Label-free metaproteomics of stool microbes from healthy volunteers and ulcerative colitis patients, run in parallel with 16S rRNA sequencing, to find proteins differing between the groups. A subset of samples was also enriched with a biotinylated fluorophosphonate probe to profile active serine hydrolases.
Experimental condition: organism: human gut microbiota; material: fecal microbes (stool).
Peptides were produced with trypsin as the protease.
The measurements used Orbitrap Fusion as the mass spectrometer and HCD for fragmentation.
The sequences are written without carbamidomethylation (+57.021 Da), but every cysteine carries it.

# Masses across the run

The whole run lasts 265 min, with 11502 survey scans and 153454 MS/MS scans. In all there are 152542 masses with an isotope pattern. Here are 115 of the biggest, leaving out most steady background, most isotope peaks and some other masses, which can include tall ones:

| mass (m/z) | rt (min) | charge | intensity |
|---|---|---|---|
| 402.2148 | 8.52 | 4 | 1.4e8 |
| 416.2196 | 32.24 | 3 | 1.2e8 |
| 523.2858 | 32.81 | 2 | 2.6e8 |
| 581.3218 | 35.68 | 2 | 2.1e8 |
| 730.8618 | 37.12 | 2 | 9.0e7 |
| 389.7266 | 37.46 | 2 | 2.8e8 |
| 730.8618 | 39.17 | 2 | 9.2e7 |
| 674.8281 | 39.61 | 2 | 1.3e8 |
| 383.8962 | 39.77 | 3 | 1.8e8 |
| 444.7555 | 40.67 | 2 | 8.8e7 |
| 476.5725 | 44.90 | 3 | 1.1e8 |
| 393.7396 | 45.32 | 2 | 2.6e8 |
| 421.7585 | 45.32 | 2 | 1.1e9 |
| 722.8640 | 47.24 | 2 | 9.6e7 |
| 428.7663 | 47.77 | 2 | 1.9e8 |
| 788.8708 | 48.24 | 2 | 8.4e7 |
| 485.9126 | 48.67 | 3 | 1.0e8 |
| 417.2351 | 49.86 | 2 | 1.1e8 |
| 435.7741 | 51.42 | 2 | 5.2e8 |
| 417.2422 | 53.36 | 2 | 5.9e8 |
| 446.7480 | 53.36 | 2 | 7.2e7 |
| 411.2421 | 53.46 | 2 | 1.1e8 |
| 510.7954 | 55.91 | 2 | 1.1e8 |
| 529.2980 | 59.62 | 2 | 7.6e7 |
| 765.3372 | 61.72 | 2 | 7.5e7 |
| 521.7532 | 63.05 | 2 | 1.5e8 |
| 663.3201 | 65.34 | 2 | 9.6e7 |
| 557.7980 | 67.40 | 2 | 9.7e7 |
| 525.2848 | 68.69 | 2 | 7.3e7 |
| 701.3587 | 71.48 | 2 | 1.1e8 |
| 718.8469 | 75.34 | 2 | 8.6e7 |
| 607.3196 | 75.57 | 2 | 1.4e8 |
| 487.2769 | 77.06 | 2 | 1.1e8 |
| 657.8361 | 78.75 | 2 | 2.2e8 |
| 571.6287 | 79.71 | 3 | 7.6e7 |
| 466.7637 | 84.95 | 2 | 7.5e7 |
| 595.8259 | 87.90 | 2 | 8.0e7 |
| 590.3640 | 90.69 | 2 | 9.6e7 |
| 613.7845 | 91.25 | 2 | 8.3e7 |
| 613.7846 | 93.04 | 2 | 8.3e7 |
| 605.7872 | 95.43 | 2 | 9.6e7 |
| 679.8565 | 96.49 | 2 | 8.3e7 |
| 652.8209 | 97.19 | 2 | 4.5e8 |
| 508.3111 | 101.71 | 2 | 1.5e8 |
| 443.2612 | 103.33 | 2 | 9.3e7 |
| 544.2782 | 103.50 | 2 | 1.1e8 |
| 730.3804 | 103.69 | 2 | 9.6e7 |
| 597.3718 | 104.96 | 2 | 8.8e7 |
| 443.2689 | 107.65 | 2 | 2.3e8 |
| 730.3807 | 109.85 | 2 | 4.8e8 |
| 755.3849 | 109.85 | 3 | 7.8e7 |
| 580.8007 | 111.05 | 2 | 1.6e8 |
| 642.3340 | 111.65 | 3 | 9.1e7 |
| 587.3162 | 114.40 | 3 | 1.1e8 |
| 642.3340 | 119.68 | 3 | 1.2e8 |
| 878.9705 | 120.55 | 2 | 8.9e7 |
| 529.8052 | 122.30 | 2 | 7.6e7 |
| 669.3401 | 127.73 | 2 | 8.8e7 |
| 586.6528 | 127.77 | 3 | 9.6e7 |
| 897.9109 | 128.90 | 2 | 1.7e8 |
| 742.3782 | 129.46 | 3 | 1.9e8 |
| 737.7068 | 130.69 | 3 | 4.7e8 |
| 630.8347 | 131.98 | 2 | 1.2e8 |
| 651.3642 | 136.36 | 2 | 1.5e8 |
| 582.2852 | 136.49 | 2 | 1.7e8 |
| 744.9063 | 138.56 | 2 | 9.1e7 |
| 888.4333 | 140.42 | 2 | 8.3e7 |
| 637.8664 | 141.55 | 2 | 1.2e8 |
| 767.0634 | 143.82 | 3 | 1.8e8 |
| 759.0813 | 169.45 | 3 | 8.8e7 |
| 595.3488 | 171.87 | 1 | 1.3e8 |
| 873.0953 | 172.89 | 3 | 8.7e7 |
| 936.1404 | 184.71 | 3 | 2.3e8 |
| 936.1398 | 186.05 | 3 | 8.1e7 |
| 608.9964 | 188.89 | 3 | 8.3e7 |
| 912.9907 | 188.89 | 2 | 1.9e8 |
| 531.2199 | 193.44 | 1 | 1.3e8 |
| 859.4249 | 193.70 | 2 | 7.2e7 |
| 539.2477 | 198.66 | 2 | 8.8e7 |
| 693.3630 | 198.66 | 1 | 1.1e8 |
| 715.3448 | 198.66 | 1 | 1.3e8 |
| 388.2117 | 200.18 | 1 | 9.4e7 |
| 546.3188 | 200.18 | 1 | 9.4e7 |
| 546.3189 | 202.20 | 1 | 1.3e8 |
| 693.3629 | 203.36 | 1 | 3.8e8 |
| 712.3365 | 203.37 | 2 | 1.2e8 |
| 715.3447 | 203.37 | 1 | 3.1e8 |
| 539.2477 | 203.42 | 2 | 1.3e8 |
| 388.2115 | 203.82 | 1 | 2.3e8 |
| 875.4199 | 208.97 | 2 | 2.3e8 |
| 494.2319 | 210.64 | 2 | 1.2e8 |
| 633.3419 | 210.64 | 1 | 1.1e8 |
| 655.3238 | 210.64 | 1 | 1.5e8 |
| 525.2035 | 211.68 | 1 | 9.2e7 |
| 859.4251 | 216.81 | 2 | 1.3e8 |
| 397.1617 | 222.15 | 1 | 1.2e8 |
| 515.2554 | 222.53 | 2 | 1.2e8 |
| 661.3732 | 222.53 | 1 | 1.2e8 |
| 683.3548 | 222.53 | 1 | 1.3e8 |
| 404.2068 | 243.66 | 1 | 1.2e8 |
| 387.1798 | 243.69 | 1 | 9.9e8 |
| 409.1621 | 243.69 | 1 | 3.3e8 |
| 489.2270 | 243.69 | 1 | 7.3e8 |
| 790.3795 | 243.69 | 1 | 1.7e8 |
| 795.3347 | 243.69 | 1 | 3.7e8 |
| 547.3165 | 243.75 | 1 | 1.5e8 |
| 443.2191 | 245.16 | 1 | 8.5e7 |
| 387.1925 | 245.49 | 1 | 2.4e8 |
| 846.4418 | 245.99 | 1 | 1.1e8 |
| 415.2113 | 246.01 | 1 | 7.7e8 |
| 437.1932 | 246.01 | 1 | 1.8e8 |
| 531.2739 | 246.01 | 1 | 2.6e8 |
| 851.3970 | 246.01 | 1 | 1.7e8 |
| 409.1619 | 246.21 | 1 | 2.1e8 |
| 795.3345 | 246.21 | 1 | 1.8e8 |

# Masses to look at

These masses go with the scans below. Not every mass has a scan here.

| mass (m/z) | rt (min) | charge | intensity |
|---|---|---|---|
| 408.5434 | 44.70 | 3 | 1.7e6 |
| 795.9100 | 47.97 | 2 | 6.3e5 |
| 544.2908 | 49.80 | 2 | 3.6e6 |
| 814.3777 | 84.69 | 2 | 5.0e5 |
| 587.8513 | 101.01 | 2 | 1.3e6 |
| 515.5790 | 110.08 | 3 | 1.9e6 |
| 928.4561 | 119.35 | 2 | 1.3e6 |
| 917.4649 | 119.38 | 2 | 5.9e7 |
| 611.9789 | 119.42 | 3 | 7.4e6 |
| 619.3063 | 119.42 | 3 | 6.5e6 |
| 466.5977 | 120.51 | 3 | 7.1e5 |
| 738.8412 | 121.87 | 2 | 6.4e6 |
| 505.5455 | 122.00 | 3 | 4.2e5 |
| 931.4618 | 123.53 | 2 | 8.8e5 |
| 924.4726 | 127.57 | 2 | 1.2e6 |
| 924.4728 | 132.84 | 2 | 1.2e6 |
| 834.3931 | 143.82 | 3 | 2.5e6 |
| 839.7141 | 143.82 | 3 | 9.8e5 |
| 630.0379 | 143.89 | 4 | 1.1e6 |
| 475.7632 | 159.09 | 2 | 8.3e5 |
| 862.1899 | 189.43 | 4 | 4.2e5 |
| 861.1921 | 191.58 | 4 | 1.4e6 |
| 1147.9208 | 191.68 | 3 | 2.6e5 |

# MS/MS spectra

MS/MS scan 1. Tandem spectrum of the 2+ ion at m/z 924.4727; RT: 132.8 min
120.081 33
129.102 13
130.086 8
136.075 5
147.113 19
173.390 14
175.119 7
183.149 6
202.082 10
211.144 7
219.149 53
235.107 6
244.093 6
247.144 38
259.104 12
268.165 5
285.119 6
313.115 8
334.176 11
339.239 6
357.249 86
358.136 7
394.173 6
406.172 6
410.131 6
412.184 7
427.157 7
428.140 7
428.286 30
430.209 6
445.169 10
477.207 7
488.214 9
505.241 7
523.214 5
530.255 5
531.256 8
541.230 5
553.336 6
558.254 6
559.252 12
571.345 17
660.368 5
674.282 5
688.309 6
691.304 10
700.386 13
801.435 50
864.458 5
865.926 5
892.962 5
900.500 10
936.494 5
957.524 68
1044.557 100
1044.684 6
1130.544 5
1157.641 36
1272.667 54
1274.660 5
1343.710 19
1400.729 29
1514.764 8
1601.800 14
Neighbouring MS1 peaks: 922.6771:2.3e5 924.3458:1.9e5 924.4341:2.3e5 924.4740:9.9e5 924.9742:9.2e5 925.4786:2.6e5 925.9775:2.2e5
Peak identities: 147.113 y1 +K, 357.249 y3 +PL, 428.286 y4 +A, 571.345 y5 +E(me), 700.386 y6 +E, 801.435 y7 +T, 900.500 y8 +V, 957.524 y9 +G, 1044.557 y10 +S, 1157.641 y11 +L, 1272.667 y12 +D, 1343.710 y13 +A, 1400.729 y14 +G, 1514.764 y15 +N, 1601.800 y16 +S, 247.144 b2 +VF, 334.176 b3 +S, 505.241 b5 +NG, 691.304 b7 +AD, 129.102 y1-H2O, 130.086 y1-NH3, 339.239 y3-H2O, 553.336 y5-H2O, 865.926 y17-H2O^2+, 430.209 b4-H2O, 488.214 b5-NH3, 559.252 b6-NH3, 674.282 b7-NH3, 1130.544 b12-H2O, 219.149 a2, 183.149 int PL-CO, 202.082 int SN, 211.144 int PL, 235.107 int FS, 244.093 int GAD, 259.104 int SNG, 358.136 int NGAD, 406.172 int FSNG, 120.081 imm. F
Candidates:
#1 VFSNGADLSGVTEE(me)APLK, probability 90%

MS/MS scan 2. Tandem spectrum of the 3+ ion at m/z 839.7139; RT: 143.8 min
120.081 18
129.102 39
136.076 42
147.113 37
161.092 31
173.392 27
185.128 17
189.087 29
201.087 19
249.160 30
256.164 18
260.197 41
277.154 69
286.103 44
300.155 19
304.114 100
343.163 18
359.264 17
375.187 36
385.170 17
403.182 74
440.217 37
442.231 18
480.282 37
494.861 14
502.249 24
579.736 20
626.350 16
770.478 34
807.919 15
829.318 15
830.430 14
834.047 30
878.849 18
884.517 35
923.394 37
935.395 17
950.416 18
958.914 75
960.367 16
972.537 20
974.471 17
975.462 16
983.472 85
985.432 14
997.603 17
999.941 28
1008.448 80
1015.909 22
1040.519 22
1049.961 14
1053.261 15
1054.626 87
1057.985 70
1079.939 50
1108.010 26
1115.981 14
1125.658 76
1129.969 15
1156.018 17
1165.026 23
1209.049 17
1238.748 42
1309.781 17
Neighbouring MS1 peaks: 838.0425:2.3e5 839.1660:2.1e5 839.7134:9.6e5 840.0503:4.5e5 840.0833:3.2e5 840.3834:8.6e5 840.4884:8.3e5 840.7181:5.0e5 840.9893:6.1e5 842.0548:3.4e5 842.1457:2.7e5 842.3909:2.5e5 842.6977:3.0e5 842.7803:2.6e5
Peak identities: 147.113 y1 +K, 260.197 y2 +L, 359.264 y3 +V, 972.537 y8, 923.394 y16^2+, 958.914 y17^2+ +A, 1008.448 y18^2+ +V, 1057.985 y19^2+ +V, 1165.026 y21^2+ +DV, 189.087 b2 +TS, 304.114 b3 +D, 403.182 b4 +V, 502.249 b5 +V, 129.102 y1-H2O, 999.941 y18-NH3^2+, 1156.018 y21-H2O^2+, 286.103 b3-H2O, 385.170 b4-H2O, 161.092 a2, 375.187 a4, 120.081 imm. F
Candidates:
#1 TSDVVVAGEFDQGSDEENIQVLK with a calcium ion in place of two protons (+37.947 Da) (unlocalised), probability 40%

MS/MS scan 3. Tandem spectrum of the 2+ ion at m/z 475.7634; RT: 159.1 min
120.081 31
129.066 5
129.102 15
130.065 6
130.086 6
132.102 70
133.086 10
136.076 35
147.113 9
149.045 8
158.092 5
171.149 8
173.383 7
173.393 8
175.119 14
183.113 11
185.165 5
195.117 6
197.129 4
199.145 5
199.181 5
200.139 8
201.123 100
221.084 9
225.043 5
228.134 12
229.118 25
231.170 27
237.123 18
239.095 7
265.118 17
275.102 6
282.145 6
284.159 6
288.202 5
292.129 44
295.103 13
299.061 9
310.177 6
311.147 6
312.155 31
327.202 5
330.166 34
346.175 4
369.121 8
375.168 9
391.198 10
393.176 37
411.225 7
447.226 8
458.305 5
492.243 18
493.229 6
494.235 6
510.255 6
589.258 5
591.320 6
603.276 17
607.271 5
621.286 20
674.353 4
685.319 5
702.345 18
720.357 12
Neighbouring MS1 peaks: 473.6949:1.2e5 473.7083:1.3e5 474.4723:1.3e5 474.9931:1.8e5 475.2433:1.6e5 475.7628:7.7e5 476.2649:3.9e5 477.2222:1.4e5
Peak identities: 132.102 y1 +L, 231.170 y2 +V, 229.118 b2 +DL, 330.166 b3 +T, 493.229 b4 +Y, 621.286 b5 +Q, 720.357 b6 +V, 312.155 b3-H2O, 603.276 b5-H2O, 702.345 b6-H2O, 201.123 a2, 171.149 int VV-CO, 199.145 int VV, 200.139 int QV-CO, 228.134 int QV, 237.123 int TY-CO, 265.118 int TY, 292.129 int YQ, 327.202 int QVV, 375.168 int TYQ-H2O, 391.198 int YQV, 393.176 int TYQ, 492.243 int TYQV, 136.076 imm. Y
Candidates:
#1 DLTYQVVL, probability 99%

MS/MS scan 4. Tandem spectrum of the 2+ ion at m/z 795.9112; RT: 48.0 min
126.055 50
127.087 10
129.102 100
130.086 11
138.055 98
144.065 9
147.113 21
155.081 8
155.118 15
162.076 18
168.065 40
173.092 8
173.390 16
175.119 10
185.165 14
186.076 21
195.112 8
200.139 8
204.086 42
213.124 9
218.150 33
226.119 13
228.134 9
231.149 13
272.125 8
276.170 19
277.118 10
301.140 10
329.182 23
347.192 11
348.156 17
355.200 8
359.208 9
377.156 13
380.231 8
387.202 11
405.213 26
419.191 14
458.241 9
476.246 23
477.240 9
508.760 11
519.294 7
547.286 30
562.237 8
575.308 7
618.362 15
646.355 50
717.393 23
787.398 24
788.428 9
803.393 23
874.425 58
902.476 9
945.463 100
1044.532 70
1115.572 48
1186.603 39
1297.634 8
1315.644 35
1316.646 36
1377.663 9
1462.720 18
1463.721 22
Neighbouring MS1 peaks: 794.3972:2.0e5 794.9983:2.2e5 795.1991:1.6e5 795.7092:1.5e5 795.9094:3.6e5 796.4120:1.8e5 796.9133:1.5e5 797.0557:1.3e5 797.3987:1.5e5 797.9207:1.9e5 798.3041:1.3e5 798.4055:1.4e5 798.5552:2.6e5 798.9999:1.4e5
Peak identities: 147.113 y1 +K, 218.150 y2 +A, 575.308 y5 +KDN, 646.355 y6 +A, 945.463 b9, 129.102 y1-H2O, 130.086 y1-NH3, 200.139 y2-H2O, 185.165 a2, 787.398 precursor-NH3^2+
Candidates:
#1 IVINM(diox)GVGEAKDNAK, probability 35%

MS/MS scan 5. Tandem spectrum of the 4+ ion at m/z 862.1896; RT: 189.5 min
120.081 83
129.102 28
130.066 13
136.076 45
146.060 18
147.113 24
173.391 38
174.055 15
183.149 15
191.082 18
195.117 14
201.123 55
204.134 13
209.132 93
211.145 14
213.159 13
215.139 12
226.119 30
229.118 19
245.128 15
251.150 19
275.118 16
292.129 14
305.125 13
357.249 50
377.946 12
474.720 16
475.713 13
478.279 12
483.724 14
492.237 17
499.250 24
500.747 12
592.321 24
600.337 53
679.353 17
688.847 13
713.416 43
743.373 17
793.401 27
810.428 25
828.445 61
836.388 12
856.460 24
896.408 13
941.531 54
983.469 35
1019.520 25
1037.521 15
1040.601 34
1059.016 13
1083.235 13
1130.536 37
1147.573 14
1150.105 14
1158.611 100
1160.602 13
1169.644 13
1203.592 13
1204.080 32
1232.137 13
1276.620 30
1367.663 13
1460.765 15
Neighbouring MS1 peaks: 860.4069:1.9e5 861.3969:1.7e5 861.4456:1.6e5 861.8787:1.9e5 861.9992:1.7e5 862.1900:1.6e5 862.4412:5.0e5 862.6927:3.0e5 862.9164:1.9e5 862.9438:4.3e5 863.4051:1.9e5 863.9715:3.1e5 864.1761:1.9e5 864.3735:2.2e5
Peak identities: 147.113 y1 +K, 357.249 y3 +PI, 600.337 y6 +GGE, 713.416 y7 +L, 828.445 y8 +D, 941.531 y9 +I, 1040.601 y10 +V, 1169.644 y11 +E, 1460.765 y13 +YQ, 1158.611 y21^2+, 1232.137 y22^2+ +F, 251.150 b2 +LH, 478.279 b4 +NL, 592.321 b5 +N, 679.353 b6 +S, 793.401 b7 +N, 983.469 b8 +W(kyn), 492.237 b8^2+, 1130.536 b9 +F, 1203.592 b20^2+, 129.102 y1-H2O, 1150.105 y21-NH3^2+, 483.724 b8-NH3^2+, 183.149 int PI-CO, 201.123 int EV-CO, 211.145 int PI, 213.159 int VI, 229.118 int EV, 245.128 int FP, 292.129 int YQ, 305.125 int NW(kyn), 499.250 int PEGSK, 120.081 imm. F, 136.076 imm. Y
Candidates:
#1 LHNLNSNW(kyn)FPEGSKPFIYQEVIDLGGEPIK, probability 90%

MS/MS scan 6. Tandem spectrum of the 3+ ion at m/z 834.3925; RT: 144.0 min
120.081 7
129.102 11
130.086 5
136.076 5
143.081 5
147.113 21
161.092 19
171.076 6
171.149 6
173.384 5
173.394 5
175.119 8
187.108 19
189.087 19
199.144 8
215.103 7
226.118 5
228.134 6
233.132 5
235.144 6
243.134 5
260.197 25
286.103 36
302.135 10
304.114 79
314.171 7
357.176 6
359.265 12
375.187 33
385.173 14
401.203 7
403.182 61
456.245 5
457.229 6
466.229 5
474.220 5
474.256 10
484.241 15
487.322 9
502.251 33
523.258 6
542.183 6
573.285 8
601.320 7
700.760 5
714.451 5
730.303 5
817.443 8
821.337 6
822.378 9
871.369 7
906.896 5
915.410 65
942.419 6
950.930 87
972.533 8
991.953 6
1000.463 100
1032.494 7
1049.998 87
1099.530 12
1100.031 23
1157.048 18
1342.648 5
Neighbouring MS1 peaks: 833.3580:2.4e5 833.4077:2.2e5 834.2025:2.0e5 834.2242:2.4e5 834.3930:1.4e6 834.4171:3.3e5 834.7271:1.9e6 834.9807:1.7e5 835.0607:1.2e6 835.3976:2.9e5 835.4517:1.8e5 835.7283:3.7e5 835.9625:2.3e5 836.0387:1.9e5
Peak identities: 147.113 y1 +K, 260.197 y2 +L, 359.265 y3 +V, 487.322 y4 +Q, 714.451 y6 +NI, 972.533 y8 +EE, 822.378 y14^2+, 915.410 y16^2+ +GE, 950.930 y17^2+ +A, 1000.463 y18^2+ +V, 1049.998 y19^2+ +V, 1099.530 y20^2+ +V, 1157.048 y21^2+ +D, 189.087 b2 +TS, 304.114 b3 +D, 403.182 b4 +V, 502.251 b5 +V, 601.320 b6 +V, 129.102 y1-H2O, 130.086 y1-NH3, 1342.648 y12-NH3, 906.896 y16-NH3^2+, 942.419 y17-NH3^2+, 991.953 y18-NH3^2+, 171.076 b2-H2O, 286.103 b3-H2O, 385.173 b4-H2O, 484.241 b5-H2O, 161.092 a2, 375.187 a4, 474.256 a5, 171.149 int VV-CO, 187.108 int DV-CO, 199.144 int VV, 215.103 int DV, 228.134 int NI, 302.135 int SDV, 314.171 int DVV, 357.176 int ENI, 401.203 int SDVV, 542.183 int EFD(na)Q, 120.081 imm. F, 1100.031 y20^2+ isotope
Candidates:
#1 TSDVVVAGEFDQGSDEENIQVLK and a sodium ion in place of a proton (+21.982 Da), position not fixed by the fragments, probability 90%

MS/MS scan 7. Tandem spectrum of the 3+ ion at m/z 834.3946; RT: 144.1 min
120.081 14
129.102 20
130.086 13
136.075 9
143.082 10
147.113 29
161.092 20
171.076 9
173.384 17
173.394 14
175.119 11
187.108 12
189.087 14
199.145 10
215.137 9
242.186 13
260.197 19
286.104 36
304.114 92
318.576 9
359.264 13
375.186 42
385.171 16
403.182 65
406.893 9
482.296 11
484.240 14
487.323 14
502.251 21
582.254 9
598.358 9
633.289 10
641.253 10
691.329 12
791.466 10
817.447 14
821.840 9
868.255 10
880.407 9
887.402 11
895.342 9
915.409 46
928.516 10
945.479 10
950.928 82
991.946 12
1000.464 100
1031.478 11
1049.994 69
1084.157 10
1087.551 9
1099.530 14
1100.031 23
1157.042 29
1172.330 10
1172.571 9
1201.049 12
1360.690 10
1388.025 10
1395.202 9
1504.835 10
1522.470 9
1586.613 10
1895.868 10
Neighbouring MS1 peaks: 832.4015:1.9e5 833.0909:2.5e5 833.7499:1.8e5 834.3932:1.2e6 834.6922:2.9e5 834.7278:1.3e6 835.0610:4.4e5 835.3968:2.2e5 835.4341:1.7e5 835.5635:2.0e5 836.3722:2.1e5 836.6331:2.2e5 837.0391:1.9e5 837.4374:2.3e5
The same precursor as scan 6 and at about the same time. A modification may sit on another residue here, which would move the fragments between the two sites. The peaks in common include that scan's y3, y4, y16^2+, y17^2+, y18^2+, y19^2+, y20^2+ and y21^2+.
Peak identities: 147.113 y1 +K, 260.197 y2 +L, 359.264 y3 +V, 487.323 y4 +Q, 915.409 y16^2+, 950.928 y17^2+ +A, 1000.464 y18^2+ +V, 1049.994 y19^2+ +V, 1099.530 y20^2+ +V, 1157.042 y21^2+ +D, 189.087 b2 +TS, 304.114 b3 +D, 403.182 b4 +V, 502.251 b5 +V, 880.407 b9, 129.102 y1-H2O, 130.086 y1-NH3, 242.186 y2-H2O, 991.946 y18-NH3^2+, 171.076 b2-H2O, 286.104 b3-H2O, 385.171 b4-H2O, 484.240 b5-H2O, 161.092 a2, 375.186 a4, 199.145 int VV, 120.081 imm. F, 1100.031 y20^2+ isotope
Candidates:
#1 TSDVVVAGEFDQGSDEENIQVLK and a sodium ion in place of a proton (+21.982 Da), position not fixed by the fragments, probability 90%

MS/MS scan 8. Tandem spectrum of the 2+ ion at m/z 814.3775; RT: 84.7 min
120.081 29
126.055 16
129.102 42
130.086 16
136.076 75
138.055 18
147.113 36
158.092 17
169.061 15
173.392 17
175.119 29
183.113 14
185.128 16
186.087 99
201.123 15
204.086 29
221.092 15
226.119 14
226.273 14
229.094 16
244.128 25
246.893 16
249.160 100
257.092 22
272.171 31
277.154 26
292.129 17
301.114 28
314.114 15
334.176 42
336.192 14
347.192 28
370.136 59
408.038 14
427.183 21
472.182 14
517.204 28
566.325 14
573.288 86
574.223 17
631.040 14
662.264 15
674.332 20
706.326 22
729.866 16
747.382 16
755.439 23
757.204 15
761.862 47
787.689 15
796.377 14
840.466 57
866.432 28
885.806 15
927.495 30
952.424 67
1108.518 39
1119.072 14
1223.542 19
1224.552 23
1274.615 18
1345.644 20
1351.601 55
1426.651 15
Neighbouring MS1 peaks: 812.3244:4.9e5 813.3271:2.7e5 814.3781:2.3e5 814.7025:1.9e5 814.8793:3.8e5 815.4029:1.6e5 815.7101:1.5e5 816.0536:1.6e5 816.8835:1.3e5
Peak identities: none made
Candidates: not identified

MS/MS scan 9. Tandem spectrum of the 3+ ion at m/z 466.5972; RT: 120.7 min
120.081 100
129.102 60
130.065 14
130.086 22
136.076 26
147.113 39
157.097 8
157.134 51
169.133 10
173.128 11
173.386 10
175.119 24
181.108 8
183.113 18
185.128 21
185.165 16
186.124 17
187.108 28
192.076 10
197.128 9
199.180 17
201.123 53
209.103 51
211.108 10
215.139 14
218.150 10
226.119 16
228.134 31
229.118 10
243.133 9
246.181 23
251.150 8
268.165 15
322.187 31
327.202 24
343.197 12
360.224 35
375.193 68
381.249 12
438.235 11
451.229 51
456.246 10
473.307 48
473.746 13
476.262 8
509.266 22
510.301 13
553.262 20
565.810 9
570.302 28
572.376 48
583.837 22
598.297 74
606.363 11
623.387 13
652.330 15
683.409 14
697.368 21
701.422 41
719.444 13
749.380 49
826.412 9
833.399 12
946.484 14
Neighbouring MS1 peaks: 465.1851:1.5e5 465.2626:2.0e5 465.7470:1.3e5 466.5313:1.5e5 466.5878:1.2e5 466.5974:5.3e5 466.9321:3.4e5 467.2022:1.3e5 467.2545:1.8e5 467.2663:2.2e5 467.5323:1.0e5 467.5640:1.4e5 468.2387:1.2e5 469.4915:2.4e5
Peak identities: 147.113 y1 +K, 246.181 y2 +V, 360.224 y3 +N, 473.307 y4 +L, 572.376 y5 +V, 701.422 y6 +E, 209.103 b2 +AH, 322.187 b3 +L, 451.229 b4 +E, 226.119 b4^2+, 598.297 b5 +F, 697.368 b6 +V, 826.412 b7 +E, 129.102 y1-H2O, 130.086 y1-NH3, 343.197 y3-NH3, 683.409 y6-H2O, 181.108 a2, 570.302 a5, 201.123 int VE-CO, 211.108 int VE-H2O, 215.139 int LE-CO, 228.134 int LN, 229.118 int VE, 243.133 int LE, 251.150 int HL, 327.202 int VLN, 456.246 int EVLN, 120.081 imm. F
Candidates:
#1 AHLEFVEVLNVK, probability 99%
Probably mixed in: KNPLGLIIALDENKEAK (4+, m/z 467.27): 218.150 y2, 510.301 b5, 623.387 b6, 833.399 y7, 946.484 y8

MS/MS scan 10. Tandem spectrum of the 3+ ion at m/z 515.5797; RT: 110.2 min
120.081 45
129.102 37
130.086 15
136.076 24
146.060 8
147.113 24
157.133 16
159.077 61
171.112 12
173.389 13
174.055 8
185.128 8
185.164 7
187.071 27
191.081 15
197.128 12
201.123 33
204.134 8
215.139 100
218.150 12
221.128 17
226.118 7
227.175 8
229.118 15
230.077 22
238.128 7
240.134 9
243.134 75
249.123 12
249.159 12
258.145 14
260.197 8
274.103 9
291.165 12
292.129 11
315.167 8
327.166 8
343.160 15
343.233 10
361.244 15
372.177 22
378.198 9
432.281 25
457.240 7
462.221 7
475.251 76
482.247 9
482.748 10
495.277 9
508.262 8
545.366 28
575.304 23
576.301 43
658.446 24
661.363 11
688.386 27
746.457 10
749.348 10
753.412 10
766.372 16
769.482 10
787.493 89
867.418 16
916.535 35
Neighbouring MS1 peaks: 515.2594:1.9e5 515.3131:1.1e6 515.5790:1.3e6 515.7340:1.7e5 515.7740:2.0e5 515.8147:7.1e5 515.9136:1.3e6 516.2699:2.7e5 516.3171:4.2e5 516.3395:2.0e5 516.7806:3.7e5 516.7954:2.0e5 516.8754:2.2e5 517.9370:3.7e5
Peak identities: 147.113 y1 +K, 204.134 y2 +G, 291.165 y3 +S, 378.198 y4 +S, 475.251 y5 +P, 238.128 y5^2+, 576.301 y6 +T, 766.372 y7 +W(kyn), 867.418 y8 +T, 187.071 b2 +DA, 274.103 b3 +S, 129.102 y1-H2O, 130.086 y1-NH3, 457.240 y5-H2O, 749.348 y7-NH3, 159.077 a2, 240.134 int GVT-H2O, 258.145 int GVT, 315.167 int ASGV, 120.081 imm. F
Candidates:
#1 DASGVTFTW(kyn)TPSSGK, probability 90%

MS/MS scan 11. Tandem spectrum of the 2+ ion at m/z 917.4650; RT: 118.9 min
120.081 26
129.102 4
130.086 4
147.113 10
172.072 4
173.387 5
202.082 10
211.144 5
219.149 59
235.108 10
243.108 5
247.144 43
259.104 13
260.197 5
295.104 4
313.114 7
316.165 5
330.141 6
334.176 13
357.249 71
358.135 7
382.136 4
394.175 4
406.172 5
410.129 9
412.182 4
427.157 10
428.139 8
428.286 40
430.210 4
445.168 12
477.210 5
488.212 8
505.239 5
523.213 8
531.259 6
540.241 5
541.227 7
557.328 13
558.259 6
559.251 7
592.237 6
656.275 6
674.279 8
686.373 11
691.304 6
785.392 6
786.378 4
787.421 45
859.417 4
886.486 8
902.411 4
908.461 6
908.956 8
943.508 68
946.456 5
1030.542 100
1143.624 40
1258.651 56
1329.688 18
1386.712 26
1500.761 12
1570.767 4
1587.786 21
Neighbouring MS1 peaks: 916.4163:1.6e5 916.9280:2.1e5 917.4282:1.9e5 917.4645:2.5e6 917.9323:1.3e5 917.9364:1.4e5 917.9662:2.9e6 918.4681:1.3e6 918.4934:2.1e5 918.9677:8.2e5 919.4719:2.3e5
Against scan 1, the neutral mass is about 14.02 Da lighter. The peaks in common include scan 1's b2, b3, b5, b7, y1, y3 and y4. Moved by the same mass: scan 1's y5 to 557.328, y6 to 686.373, y7 to 787.421, y8 to 886.486, y9 to 943.508.
Peak identities: 147.113 y1 +K, 260.197 y2 +L, 357.249 y3 +P, 428.286 y4 +A, 557.328 y5 +E, 686.373 y6 +E, 787.421 y7 +T, 886.486 y8 +V, 943.508 y9 +G, 1030.542 y10 +S, 1143.624 y11 +L, 1258.651 y12 +D, 1329.688 y13 +A, 1386.712 y14 +G, 1500.761 y15 +N, 1587.786 y16 +S, 247.144 b2 +VF, 334.176 b3 +S, 505.239 b5 +NG, 691.304 b7 +AD, 129.102 y1-H2O, 130.086 y1-NH3, 1570.767 y16-NH3, 785.392 y16-H2O^2+, 859.417 y17-NH3^2+, 316.165 b3-H2O, 430.210 b4-H2O, 488.212 b5-NH3, 559.251 b6-NH3, 674.279 b7-NH3, 786.378 b8-H2O, 219.149 a2, 908.461 precursor-H2O^2+, 908.956 precursor-NH3^2+, 172.072 int NG, 202.082 int SN, 211.144 int PL, 235.108 int FS, 243.108 int NGA, 259.104 int SNG, 330.141 int SNGA, 358.135 int NGAD, 406.172 int FSNG, 120.081 imm. F
Candidates:
#1 VFSNGADLSGVTEEAPLK, probability 99%

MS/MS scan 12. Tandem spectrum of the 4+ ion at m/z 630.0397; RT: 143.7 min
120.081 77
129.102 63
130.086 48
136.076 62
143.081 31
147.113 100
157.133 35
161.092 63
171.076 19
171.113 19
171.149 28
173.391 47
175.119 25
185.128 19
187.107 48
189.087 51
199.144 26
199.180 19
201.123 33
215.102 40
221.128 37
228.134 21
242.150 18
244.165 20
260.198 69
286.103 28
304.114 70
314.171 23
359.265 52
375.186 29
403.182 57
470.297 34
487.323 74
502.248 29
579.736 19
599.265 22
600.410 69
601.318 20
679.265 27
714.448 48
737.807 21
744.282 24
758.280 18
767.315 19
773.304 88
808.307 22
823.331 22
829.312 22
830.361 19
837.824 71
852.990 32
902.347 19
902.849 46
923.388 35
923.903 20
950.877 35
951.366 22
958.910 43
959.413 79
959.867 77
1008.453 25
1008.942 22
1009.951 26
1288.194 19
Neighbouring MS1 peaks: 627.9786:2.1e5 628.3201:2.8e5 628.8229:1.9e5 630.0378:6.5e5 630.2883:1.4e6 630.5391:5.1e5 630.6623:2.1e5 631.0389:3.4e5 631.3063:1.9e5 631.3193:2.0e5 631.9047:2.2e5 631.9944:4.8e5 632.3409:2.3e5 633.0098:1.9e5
Against scan 7, the neutral mass is about 15.97 Da heavier. Shared peaks include that scan's b2, b3, b4, b5, y1, y2, y3 and y4. Shifted by that mass, divided by the ion's charge: scan 7's y16^2+ to 923.388, y17^2+ to 958.910, y18^2+ to 1008.453.
Peak identities: 147.113 y1 +K, 260.198 y2 +L, 359.265 y3 +V, 487.323 y4 +Q, 244.165 y4^2+, 600.410 y5 +I, 714.448 y6 +N, 830.361 y14^2+, 923.388 y16^2+ +GE, 958.910 y17^2+ +A, 1008.453 y18^2+ +V, 189.087 b2 +TS, 304.114 b3 +D, 403.182 b4 +V, 502.248 b5 +V, 601.318 b6 +V, 129.102 y1-H2O, 130.086 y1-NH3, 470.297 y4-NH3, 171.076 b2-H2O, 286.103 b3-H2O, 161.092 a2, 375.186 a4, 171.113 int VA, 171.149 int VV-CO, 187.107 int DV-CO, 199.144 int VV, 215.102 int DV, 228.134 int NI, 242.150 int IQ, 314.171 int DVV, 120.081 imm. F, 959.413 y17^2+ isotope
Candidates:
#1 TSDVVVAGEFDQGSDEENIQVLK plus a potassium ion in place of a proton (+37.956 Da), site not determined, probability 90%

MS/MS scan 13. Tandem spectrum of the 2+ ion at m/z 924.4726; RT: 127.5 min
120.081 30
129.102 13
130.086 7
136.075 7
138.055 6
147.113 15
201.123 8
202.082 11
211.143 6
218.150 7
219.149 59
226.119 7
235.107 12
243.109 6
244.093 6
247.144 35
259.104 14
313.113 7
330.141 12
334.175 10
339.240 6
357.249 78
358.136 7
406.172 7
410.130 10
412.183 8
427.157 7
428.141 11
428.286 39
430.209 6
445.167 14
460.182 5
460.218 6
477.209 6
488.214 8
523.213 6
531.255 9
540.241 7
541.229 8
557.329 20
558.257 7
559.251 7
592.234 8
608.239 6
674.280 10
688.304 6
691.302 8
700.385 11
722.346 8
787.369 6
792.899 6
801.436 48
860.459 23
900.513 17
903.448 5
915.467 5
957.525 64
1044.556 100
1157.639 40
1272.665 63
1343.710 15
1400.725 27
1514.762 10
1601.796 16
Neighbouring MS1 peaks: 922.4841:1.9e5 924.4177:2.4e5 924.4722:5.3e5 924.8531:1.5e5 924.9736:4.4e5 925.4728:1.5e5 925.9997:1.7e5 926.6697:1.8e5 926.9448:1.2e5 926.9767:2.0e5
The same precursor as scan 1, but 5 min earlier. A modification may sit on another residue here, which would move the fragments between the two sites. Recurring here: scan 1's y9, y10, y11, y12, y13, y14, y15 and y16.
Peak identities: 147.113 y1 +K, 357.249 y3 +PL, 428.286 y4 +A, 557.329 y5 +E, 700.385 y6 +E(me), 801.436 y7 +T, 957.525 y9 +GV, 1044.556 y10 +S, 1157.639 y11 +L, 1272.665 y12 +D, 1343.710 y13 +A, 1400.725 y14 +G, 1514.762 y15 +N, 1601.796 y16 +S, 247.144 b2 +VF, 334.175 b3 +S, 691.302 b7, 129.102 y1-H2O, 130.086 y1-NH3, 339.240 y3-H2O, 430.209 b4-H2O, 488.214 b5-NH3, 559.251 b6-NH3, 674.280 b7-NH3, 787.369 b8-NH3, 219.149 a2, 915.467 precursor-H2O^2+, 201.123 int LS, 202.082 int SN, 211.143 int PL, 235.107 int FS, 243.109 int NGA, 244.093 int GAD, 259.104 int SNG, 330.141 int SNGA, 358.136 int NGAD, 406.172 int FSNG, 120.081 imm. F
Candidates:
#1 VFSNGADLSGVTE(me)EAPLK, probability 90%

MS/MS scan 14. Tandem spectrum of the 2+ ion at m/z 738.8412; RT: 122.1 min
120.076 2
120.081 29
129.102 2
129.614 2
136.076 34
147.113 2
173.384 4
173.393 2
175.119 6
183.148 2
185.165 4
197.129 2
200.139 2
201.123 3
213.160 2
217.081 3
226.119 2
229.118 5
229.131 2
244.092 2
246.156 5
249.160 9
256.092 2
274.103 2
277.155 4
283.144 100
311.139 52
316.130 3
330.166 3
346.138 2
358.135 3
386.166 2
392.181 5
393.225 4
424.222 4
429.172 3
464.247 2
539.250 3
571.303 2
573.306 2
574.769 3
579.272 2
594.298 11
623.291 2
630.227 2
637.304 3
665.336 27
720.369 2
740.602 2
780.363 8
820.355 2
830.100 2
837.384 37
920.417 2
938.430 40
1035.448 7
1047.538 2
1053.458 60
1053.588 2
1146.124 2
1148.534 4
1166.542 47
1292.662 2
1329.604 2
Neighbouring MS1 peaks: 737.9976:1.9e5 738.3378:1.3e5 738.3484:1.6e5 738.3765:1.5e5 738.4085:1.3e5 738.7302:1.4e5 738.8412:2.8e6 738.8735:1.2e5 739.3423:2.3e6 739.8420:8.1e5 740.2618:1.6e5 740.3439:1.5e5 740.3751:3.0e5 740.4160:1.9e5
Peak identities: 175.119 y1 +R, 246.156 y2 +A, 393.225 y3 +F, 594.298 y5 +SN, 665.336 y6 +A, 780.363 y7 +D, 837.384 y8 +G, 938.430 y9 +T, 1053.458 y10 +D, 1166.542 y11 +L, 1329.604 y12 +Y, 311.139 b2 +FY, 424.222 b3 +L, 539.250 b4 +D, 229.131 y2-NH3, 820.355 y8-NH3, 920.417 y9-H2O, 1035.448 y10-H2O, 1148.534 y11-H2O, 574.769 y11-H2O^2+, 283.144 a2, 201.123 int LD-CO, 217.081 int DT, 229.118 int LD, 244.092 int GDA, 249.160 int YL-CO, 256.092 int DTG-H2O, 274.103 int DTG, 277.155 int YL, 330.166 int LDT, 392.181 int YLD, 120.081 imm. F, 136.076 imm. Y
Candidates:
#1 FYLDTGDASNFAR, probability 99%

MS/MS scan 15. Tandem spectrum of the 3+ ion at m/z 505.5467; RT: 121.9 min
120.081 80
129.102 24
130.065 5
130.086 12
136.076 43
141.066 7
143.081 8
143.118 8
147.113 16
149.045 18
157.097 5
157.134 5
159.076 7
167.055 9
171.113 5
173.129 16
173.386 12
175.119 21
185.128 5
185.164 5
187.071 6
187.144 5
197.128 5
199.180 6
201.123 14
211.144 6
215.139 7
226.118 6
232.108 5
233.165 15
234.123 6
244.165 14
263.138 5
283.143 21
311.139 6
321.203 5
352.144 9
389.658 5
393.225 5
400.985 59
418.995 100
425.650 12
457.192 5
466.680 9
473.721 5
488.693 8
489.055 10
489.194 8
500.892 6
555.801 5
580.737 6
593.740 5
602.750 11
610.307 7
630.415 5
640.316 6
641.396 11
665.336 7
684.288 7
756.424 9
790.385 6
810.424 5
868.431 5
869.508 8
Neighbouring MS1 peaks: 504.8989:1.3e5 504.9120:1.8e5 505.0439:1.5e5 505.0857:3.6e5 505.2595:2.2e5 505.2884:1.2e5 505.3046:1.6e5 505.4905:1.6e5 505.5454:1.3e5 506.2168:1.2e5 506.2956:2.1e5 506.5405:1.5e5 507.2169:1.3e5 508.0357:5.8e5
Relative to scan 14, this peptide measures about 37.95 Da heavier. Shared peaks include that scan's b2, y1, y3 and y6.
Peak identities: 175.119 y1 +R, 393.225 y3 +FA, 665.336 y6 +ASN, 488.693 y9^2+ +TGD(ca), 602.750 y11^2+ +LD, 311.139 b2 +FY, 593.740 y11-H2O^2+, 283.143 a2, 120.081 imm. F, 136.076 imm. Y, 489.194 y9^2+ isotope
Candidates:
#1 FYLDTGDASNFAR with a calcium ion in place of two protons (+37.947 Da) (unlocalised), probability 50%

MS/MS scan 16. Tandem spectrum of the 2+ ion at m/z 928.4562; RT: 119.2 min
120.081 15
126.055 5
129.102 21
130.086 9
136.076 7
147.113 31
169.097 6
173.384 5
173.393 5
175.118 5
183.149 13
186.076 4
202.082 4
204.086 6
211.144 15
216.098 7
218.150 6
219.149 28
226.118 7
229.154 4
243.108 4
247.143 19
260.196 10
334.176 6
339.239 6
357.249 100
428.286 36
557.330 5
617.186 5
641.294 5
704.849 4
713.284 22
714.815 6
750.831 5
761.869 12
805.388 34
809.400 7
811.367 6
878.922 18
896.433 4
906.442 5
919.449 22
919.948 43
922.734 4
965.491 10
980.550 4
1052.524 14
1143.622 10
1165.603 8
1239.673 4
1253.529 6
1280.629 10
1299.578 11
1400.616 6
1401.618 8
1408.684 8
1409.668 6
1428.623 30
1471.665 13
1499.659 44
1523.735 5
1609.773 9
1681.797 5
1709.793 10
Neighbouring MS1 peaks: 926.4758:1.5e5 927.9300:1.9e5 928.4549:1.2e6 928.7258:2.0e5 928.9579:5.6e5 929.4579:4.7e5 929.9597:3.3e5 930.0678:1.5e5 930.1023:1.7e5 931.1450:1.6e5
Against scan 11, this peptide measures about 21.98 Da heavier. Shared peaks include scan 11's b2, b3, y1, y2, y3, y4 and y5. Moved by the same mass: scan 11's y7 to 809.400, y9 to 965.491, y10 to 1052.524, y11 to 1165.603, y12 to 1280.629.
Peak identities: 147.113 y1 +K, 260.196 y2 +L, 357.249 y3 +P, 428.286 y4 +A, 557.330 y5 +E, 809.400 y7 +TE(na), 965.491 y9 +GV, 1052.524 y10 +S, 1165.603 y11 +L, 1280.629 y12 +D, 1408.684 y14 +GA, 704.849 y14^2+, 761.869 y15^2+ +N, 1609.773 y16 +S, 805.388 y16^2+, 878.922 y17^2+ +F, 247.143 b2 +VF, 334.176 b3 +S, 1299.578 b13, 1428.623 b14 +E, 1499.659 b15 +A, 1709.793 b17 +PL, 129.102 y1-H2O, 130.086 y1-NH3, 339.239 y3-H2O, 219.149 a2, 1471.665 a15, 1681.797 a17, 919.449 precursor-H2O^2+, 919.948 precursor-NH3^2+, 169.097 int AP, 183.149 int PL-CO, 202.082 int SN, 211.144 int PL, 243.108 int NGA, 120.081 imm. F
Candidates:
#1 VFSNGADLSGVTEEAPLK plus a sodium ion in place of a proton (+21.982 Da), site not determined, probability 90%

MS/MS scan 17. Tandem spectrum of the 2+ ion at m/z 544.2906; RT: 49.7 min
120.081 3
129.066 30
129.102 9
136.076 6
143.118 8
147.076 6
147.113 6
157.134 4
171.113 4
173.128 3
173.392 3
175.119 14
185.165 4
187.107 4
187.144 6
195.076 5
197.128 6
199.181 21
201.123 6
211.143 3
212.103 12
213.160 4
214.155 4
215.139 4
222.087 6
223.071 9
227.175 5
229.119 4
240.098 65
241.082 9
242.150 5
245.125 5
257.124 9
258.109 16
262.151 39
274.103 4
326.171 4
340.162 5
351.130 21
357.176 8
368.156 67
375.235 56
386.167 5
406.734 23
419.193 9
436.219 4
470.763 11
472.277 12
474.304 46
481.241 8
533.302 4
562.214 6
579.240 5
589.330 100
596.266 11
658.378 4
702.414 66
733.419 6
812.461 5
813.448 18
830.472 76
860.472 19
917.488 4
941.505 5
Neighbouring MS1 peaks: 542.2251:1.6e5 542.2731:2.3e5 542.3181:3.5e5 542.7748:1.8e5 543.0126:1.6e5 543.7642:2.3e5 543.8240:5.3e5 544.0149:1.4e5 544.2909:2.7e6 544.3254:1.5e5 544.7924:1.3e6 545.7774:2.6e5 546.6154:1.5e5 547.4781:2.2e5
Peak identities: 175.119 y1 +R, 262.151 y2 +S, 375.235 y3 +I, 474.304 y4 +V, 589.330 y5 +D, 702.414 y6 +L, 830.472 y7 +Q, 258.109 b2 +EQ, 386.167 b3 +Q, 245.125 y2-NH3, 812.461 y7-H2O, 813.448 y7-NH3, 406.734 y7-H2O^2+, 941.505 y8-NH3, 470.763 y8-H2O^2+, 240.098 b2-H2O, 241.082 b2-NH3, 368.156 b3-H2O, 481.241 b4-H2O, 596.266 b5-H2O, 173.128 int IS-CO, 185.165 int VI-CO, 201.123 int IS, 213.160 int VI, 214.155 int QL-CO, 229.119 int LD, 242.150 int QL, 257.124 int QQ, 357.176 int QLD
Candidates:
#1 EQQLDVISR, probability 99%

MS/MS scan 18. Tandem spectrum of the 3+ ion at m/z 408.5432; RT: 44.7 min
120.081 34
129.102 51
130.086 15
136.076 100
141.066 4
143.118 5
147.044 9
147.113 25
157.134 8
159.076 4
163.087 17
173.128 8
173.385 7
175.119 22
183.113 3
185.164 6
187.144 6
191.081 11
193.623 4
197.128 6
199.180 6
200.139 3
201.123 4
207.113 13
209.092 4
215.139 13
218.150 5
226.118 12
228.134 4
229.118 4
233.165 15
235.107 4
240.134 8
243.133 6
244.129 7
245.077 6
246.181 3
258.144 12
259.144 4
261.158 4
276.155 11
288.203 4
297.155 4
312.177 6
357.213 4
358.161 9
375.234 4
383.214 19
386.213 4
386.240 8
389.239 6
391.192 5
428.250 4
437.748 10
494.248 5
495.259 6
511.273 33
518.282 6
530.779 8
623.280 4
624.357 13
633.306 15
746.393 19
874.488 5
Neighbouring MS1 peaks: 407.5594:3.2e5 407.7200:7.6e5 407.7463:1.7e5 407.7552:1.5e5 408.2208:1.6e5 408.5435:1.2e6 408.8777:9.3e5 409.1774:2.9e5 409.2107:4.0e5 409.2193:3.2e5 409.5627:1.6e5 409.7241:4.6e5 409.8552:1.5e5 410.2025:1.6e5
Peak identities: 147.113 y1 +K, 276.155 y2 +E, 389.239 y3 +L, 518.282 y4 +E, 633.306 y5 +D, 746.393 y6 +I, 874.488 y7 +K, 437.748 y7^2+, 495.259 y8^2+ +D, 530.779 y9^2+ +A, 235.107 b2 +YA, 129.102 y1-H2O, 130.086 y1-NH3, 258.144 y2-H2O, 207.113 a2, 357.213 int DKI, 358.161 int IDE, 428.250 int ADKI, 136.076 imm. Y
Candidates:
#1 YADKIDELEK, probability 99%

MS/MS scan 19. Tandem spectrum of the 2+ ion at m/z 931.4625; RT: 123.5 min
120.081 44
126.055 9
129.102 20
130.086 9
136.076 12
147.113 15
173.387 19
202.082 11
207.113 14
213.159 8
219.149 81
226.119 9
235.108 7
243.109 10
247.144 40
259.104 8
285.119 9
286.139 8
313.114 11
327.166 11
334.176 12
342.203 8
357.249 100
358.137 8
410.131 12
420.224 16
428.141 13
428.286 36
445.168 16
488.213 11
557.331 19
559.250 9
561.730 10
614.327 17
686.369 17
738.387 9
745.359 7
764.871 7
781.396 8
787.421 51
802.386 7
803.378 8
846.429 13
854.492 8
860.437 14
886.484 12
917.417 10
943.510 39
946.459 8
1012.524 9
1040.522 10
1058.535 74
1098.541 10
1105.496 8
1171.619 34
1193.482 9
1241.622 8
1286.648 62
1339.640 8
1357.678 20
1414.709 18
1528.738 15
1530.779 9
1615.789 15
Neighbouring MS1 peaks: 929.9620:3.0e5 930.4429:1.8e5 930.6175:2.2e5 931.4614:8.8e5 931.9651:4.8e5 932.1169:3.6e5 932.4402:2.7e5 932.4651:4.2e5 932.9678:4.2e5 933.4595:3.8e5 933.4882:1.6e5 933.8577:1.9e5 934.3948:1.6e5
Against scan 11, this peptide measures about 27.99 Da heavier. Shared peaks include scan 11's y1, y3, y4, y5, y6, y7, y8 and y9. Shifted by that mass: scan 11's y10 to 1058.535, y11 to 1171.619, y12 to 1286.648, y13 to 1357.678, y14 to 1414.709.
Peak identities: 147.113 y1 +K, 357.249 y3 +PL, 428.286 y4 +A, 557.331 y5 +E, 686.369 y6 +E, 787.421 y7 +T, 886.484 y8 +V, 943.510 y9 +G, 1058.535 y10 +S(fo), 1171.619 y11 +L, 1286.648 y12 +D, 1357.678 y13 +A, 1414.709 y14 +G, 1528.738 y15 +N, 764.871 y15^2+, 1615.789 y16 +S, 247.144 b2 +VF, 334.176 b3 +S, 129.102 y1-H2O, 130.086 y1-NH3, 1040.522 y10-H2O, 488.213 b5-NH3, 559.250 b6-NH3, 219.149 a2, 202.082 int SN, 207.113 int FS-CO, 235.108 int FS, 243.109 int NGA, 259.104 int SNG, 286.139 int LS(fo)G, 358.137 int NGAD, 120.081 imm. F
Candidates:
#1 VFSNGADLS(fo)GVTEEAPLK, probability 90%

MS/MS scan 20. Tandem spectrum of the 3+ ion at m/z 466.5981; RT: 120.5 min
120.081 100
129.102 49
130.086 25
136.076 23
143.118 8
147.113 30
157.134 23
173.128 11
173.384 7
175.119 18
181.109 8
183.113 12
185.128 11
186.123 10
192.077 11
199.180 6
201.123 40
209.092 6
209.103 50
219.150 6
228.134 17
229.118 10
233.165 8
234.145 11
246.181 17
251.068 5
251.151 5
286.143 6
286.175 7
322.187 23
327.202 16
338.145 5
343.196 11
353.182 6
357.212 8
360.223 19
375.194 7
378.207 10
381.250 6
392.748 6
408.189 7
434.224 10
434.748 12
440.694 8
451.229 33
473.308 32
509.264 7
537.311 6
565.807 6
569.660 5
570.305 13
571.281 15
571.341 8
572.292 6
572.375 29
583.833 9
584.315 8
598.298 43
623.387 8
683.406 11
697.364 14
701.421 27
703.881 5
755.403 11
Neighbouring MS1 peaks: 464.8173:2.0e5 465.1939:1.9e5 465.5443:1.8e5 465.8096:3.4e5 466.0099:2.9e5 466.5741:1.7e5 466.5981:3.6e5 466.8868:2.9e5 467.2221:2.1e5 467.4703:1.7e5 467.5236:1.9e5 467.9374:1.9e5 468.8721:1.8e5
The same precursor as scan 9 and at about the same time. The peaks in common include scan 9's b5, b6, y1, y2, y3, y4, y5 and y6.
Peak identities: 147.113 y1 +K, 246.181 y2 +V, 360.223 y3 +N, 473.308 y4 +L, 572.375 y5 +V, 701.421 y6 +E, 209.103 b2 +AH, 322.187 b3 +L, 451.229 b4 +E, 598.298 b5 +F, 697.364 b6 +V, 129.102 y1-H2O, 130.086 y1-NH3, 343.196 y3-NH3, 683.406 y6-H2O, 181.109 a2, 570.305 a5, 201.123 int VE-CO, 228.134 int LN, 229.118 int VE, 251.151 int HL, 327.202 int VLN, 120.081 imm. F
Candidates:
#1 AHLEFVEVLNVK, probability 99%

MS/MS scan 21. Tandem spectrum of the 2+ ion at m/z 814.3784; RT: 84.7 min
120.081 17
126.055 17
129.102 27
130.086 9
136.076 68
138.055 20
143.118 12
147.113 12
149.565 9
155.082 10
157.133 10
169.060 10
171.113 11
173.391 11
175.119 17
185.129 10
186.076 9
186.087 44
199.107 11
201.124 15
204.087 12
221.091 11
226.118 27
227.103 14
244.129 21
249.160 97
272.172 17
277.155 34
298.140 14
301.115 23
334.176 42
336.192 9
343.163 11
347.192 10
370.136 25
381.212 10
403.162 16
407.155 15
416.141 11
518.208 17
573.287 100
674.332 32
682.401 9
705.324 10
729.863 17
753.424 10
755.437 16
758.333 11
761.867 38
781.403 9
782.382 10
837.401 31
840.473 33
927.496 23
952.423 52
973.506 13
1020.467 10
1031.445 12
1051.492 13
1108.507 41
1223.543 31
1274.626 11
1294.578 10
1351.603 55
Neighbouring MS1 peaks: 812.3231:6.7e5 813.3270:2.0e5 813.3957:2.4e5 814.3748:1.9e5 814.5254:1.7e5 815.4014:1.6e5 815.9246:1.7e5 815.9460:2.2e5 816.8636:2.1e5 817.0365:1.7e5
Peak identities: none made
Candidates: unassigned

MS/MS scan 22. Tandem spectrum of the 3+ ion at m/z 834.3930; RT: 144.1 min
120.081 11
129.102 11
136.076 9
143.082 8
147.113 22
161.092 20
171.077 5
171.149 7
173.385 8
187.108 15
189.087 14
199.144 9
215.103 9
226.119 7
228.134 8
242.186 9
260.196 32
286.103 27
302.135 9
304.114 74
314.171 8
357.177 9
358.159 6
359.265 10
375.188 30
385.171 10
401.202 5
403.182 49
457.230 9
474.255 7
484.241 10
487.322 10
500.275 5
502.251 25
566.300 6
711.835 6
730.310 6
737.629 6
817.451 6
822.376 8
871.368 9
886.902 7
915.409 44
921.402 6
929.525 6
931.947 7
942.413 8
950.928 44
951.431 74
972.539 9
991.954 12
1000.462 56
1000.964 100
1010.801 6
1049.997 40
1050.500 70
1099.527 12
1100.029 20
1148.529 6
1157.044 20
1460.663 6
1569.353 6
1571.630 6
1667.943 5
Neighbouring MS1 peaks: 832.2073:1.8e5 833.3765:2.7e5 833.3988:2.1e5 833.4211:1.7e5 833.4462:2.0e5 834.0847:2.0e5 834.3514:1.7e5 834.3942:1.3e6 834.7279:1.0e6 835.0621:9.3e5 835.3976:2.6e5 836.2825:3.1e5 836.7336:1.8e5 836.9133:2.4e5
The same precursor as scan 6 and at about the same time. A modification may sit on another residue here, which would move the fragments between the two sites. The peaks in common include scan 6's y8, y14^2+, y16^2+, y17^2+, y18^2+, y19^2+, y20^2+ and y21^2+.
Peak identities: 147.113 y1 +K, 260.196 y2 +L, 359.265 y3 +V, 487.322 y4 +Q, 972.539 y8, 822.376 y14^2+, 886.902 y15^2+ +E, 915.409 y16^2+ +G, 950.928 y17^2+ +A, 1000.462 y18^2+ +V, 1049.997 y19^2+ +V, 1099.527 y20^2+ +V, 1157.044 y21^2+ +D, 189.087 b2 +TS, 304.114 b3 +D, 403.182 b4 +V, 502.251 b5 +V, 129.102 y1-H2O, 242.186 y2-H2O, 942.413 y17-NH3^2+, 991.954 y18-NH3^2+, 1148.529 y21-NH3^2+, 171.077 b2-H2O, 286.103 b3-H2O, 385.171 b4-H2O, 484.241 b5-H2O, 161.092 a2, 375.188 a4, 474.255 a5, 171.149 int VV-CO, 187.108 int DV-CO, 199.144 int VV, 215.103 int DV, 228.134 int NI, 302.135 int SDV, 314.171 int DVV, 357.177 int ENI, 401.202 int SDVV, 120.081 imm. F, 951.431 y17^2+ isotope, 1000.964 y18^2+ isotope, 1050.500 y19^2+ isotope, 1100.029 y20^2+ isotope
Candidates:
#1 TSDVVVAGEFDQGSDEENIQVLK + a sodium ion in place of a proton (+21.982 Da) (site open), probability 90%

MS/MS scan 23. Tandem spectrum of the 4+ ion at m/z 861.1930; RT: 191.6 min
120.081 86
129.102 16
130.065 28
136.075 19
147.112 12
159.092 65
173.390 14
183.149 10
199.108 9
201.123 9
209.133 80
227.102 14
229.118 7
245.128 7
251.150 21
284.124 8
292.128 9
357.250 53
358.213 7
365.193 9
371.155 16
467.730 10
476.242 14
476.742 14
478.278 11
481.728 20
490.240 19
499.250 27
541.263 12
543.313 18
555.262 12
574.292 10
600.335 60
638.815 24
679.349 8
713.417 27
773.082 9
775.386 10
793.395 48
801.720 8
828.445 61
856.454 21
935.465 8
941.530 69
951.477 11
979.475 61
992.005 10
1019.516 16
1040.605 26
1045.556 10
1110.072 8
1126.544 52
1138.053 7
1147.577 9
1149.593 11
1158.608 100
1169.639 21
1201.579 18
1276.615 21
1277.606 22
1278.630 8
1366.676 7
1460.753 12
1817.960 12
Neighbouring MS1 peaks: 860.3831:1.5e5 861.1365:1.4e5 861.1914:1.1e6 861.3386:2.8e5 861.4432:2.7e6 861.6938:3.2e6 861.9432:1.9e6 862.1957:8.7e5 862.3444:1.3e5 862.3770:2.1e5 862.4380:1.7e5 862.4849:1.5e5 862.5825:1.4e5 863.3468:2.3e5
Compared with scan 5, the neutral mass is about 3.99 Da lighter. Shared peaks include that scan's y6, y7, y8, y9, y10, y11, y13 and y21^2+. Moved by the same mass, divided by the ion's charge: scan 5's b8 to 979.475, b8^2+ to 490.240, b9 to 1126.544, b20^2+ to 1201.579.
Peak identities: 147.112 y1 +K, 357.250 y3 +PI, 543.313 y5 +GE, 600.335 y6 +G, 713.417 y7 +L, 828.445 y8 +D, 941.530 y9 +I, 1040.605 y10 +V, 1169.639 y11 +E, 1460.753 y13 +YQ, 1817.960 y16 +PFI, 1045.556 y19^2+ +GSK, 1110.072 y20^2+ +E, 1158.608 y21^2+ +P, 251.150 b2 +LH, 365.193 b3 +N, 478.278 b4 +L, 679.349 b6 +NS, 793.395 b7 +N, 979.475 b8 +W, 490.240 b8^2+, 1126.544 b9 +F, 1201.579 b20^2+, 129.102 y1-H2O, 1149.593 y21-H2O^2+, 775.386 b7-H2O, 481.728 b8-NH3^2+, 555.262 b9-NH3^2+, 951.477 a8, 199.108 int PE-CO, 201.123 int EV-CO, 227.102 int PE, 229.118 int EV, 245.128 int FP, 284.124 int PEG, 292.128 int YQ, 358.213 int PFI, 371.155 int PEGS, 499.250 int PEGSK, 120.081 imm. F, 136.075 imm. Y, 159.092 imm. W
Candidates:
#1 LHNLNSNWFPEGSKPFIYQEVIDLGGEPIK, probability 99%

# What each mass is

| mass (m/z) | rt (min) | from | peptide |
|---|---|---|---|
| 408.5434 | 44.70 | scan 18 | YADKIDELEK |
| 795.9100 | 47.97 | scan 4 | IVINM(diox)GVGEAKDNAK (only a guess) |
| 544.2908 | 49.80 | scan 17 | EQQLDVISR |
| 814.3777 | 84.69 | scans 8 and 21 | unlabelled |
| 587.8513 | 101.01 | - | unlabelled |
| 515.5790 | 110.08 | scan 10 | DASGVTFTW(kyn)TPSSGK |
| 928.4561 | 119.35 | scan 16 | VFSNGADLSGVTEEAPLK plus a sodium ion in place of a proton (+21.982 Da), site not determined |
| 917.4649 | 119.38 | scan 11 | VFSNGADLSGVTEEAPLK |
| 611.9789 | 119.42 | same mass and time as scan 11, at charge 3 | VFSNGADLSGVTEEAPLK |
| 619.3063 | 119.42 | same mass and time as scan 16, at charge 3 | VFSNGADLSGVTEEAPLK and a sodium ion in place of a proton (+21.982 Da), position not fixed by the fragments |
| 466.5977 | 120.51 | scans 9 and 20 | AHLEFVEVLNVK |
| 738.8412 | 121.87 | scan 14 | FYLDTGDASNFAR |
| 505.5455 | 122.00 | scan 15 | FYLDTGDASNFAR, carrying a calcium ion in place of two protons (+37.947 Da) at an undetermined site (uncertain) |
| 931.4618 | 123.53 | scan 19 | VFSNGADLS(fo)GVTEEAPLK |
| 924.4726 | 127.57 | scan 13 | VFSNGADLSGVTE(me)EAPLK |
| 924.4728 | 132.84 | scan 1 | VFSNGADLSGVTEE(me)APLK |
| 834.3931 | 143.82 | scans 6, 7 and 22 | TSDVVVAGEFDQGSDEENIQVLK with a sodium ion in place of a proton (+21.982 Da) (unlocalised) |
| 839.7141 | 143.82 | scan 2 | TSDVVVAGEFDQGSDEENIQVLK + a calcium ion in place of two protons (+37.947 Da) (site open) (only a guess) |
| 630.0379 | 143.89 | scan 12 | TSDVVVAGEFDQGSDEENIQVLK with a potassium ion in place of a proton (+37.956 Da); the site is not settled |
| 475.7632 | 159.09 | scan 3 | DLTYQVVL |
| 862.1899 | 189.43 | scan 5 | LHNLNSNW(kyn)FPEGSKPFIYQEVIDLGGEPIK |
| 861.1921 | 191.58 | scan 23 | LHNLNSNWFPEGSKPFIYQEVIDLGGEPIK |
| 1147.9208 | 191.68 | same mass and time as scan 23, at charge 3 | LHNLNSNWFPEGSKPFIYQEVIDLGGEPIK |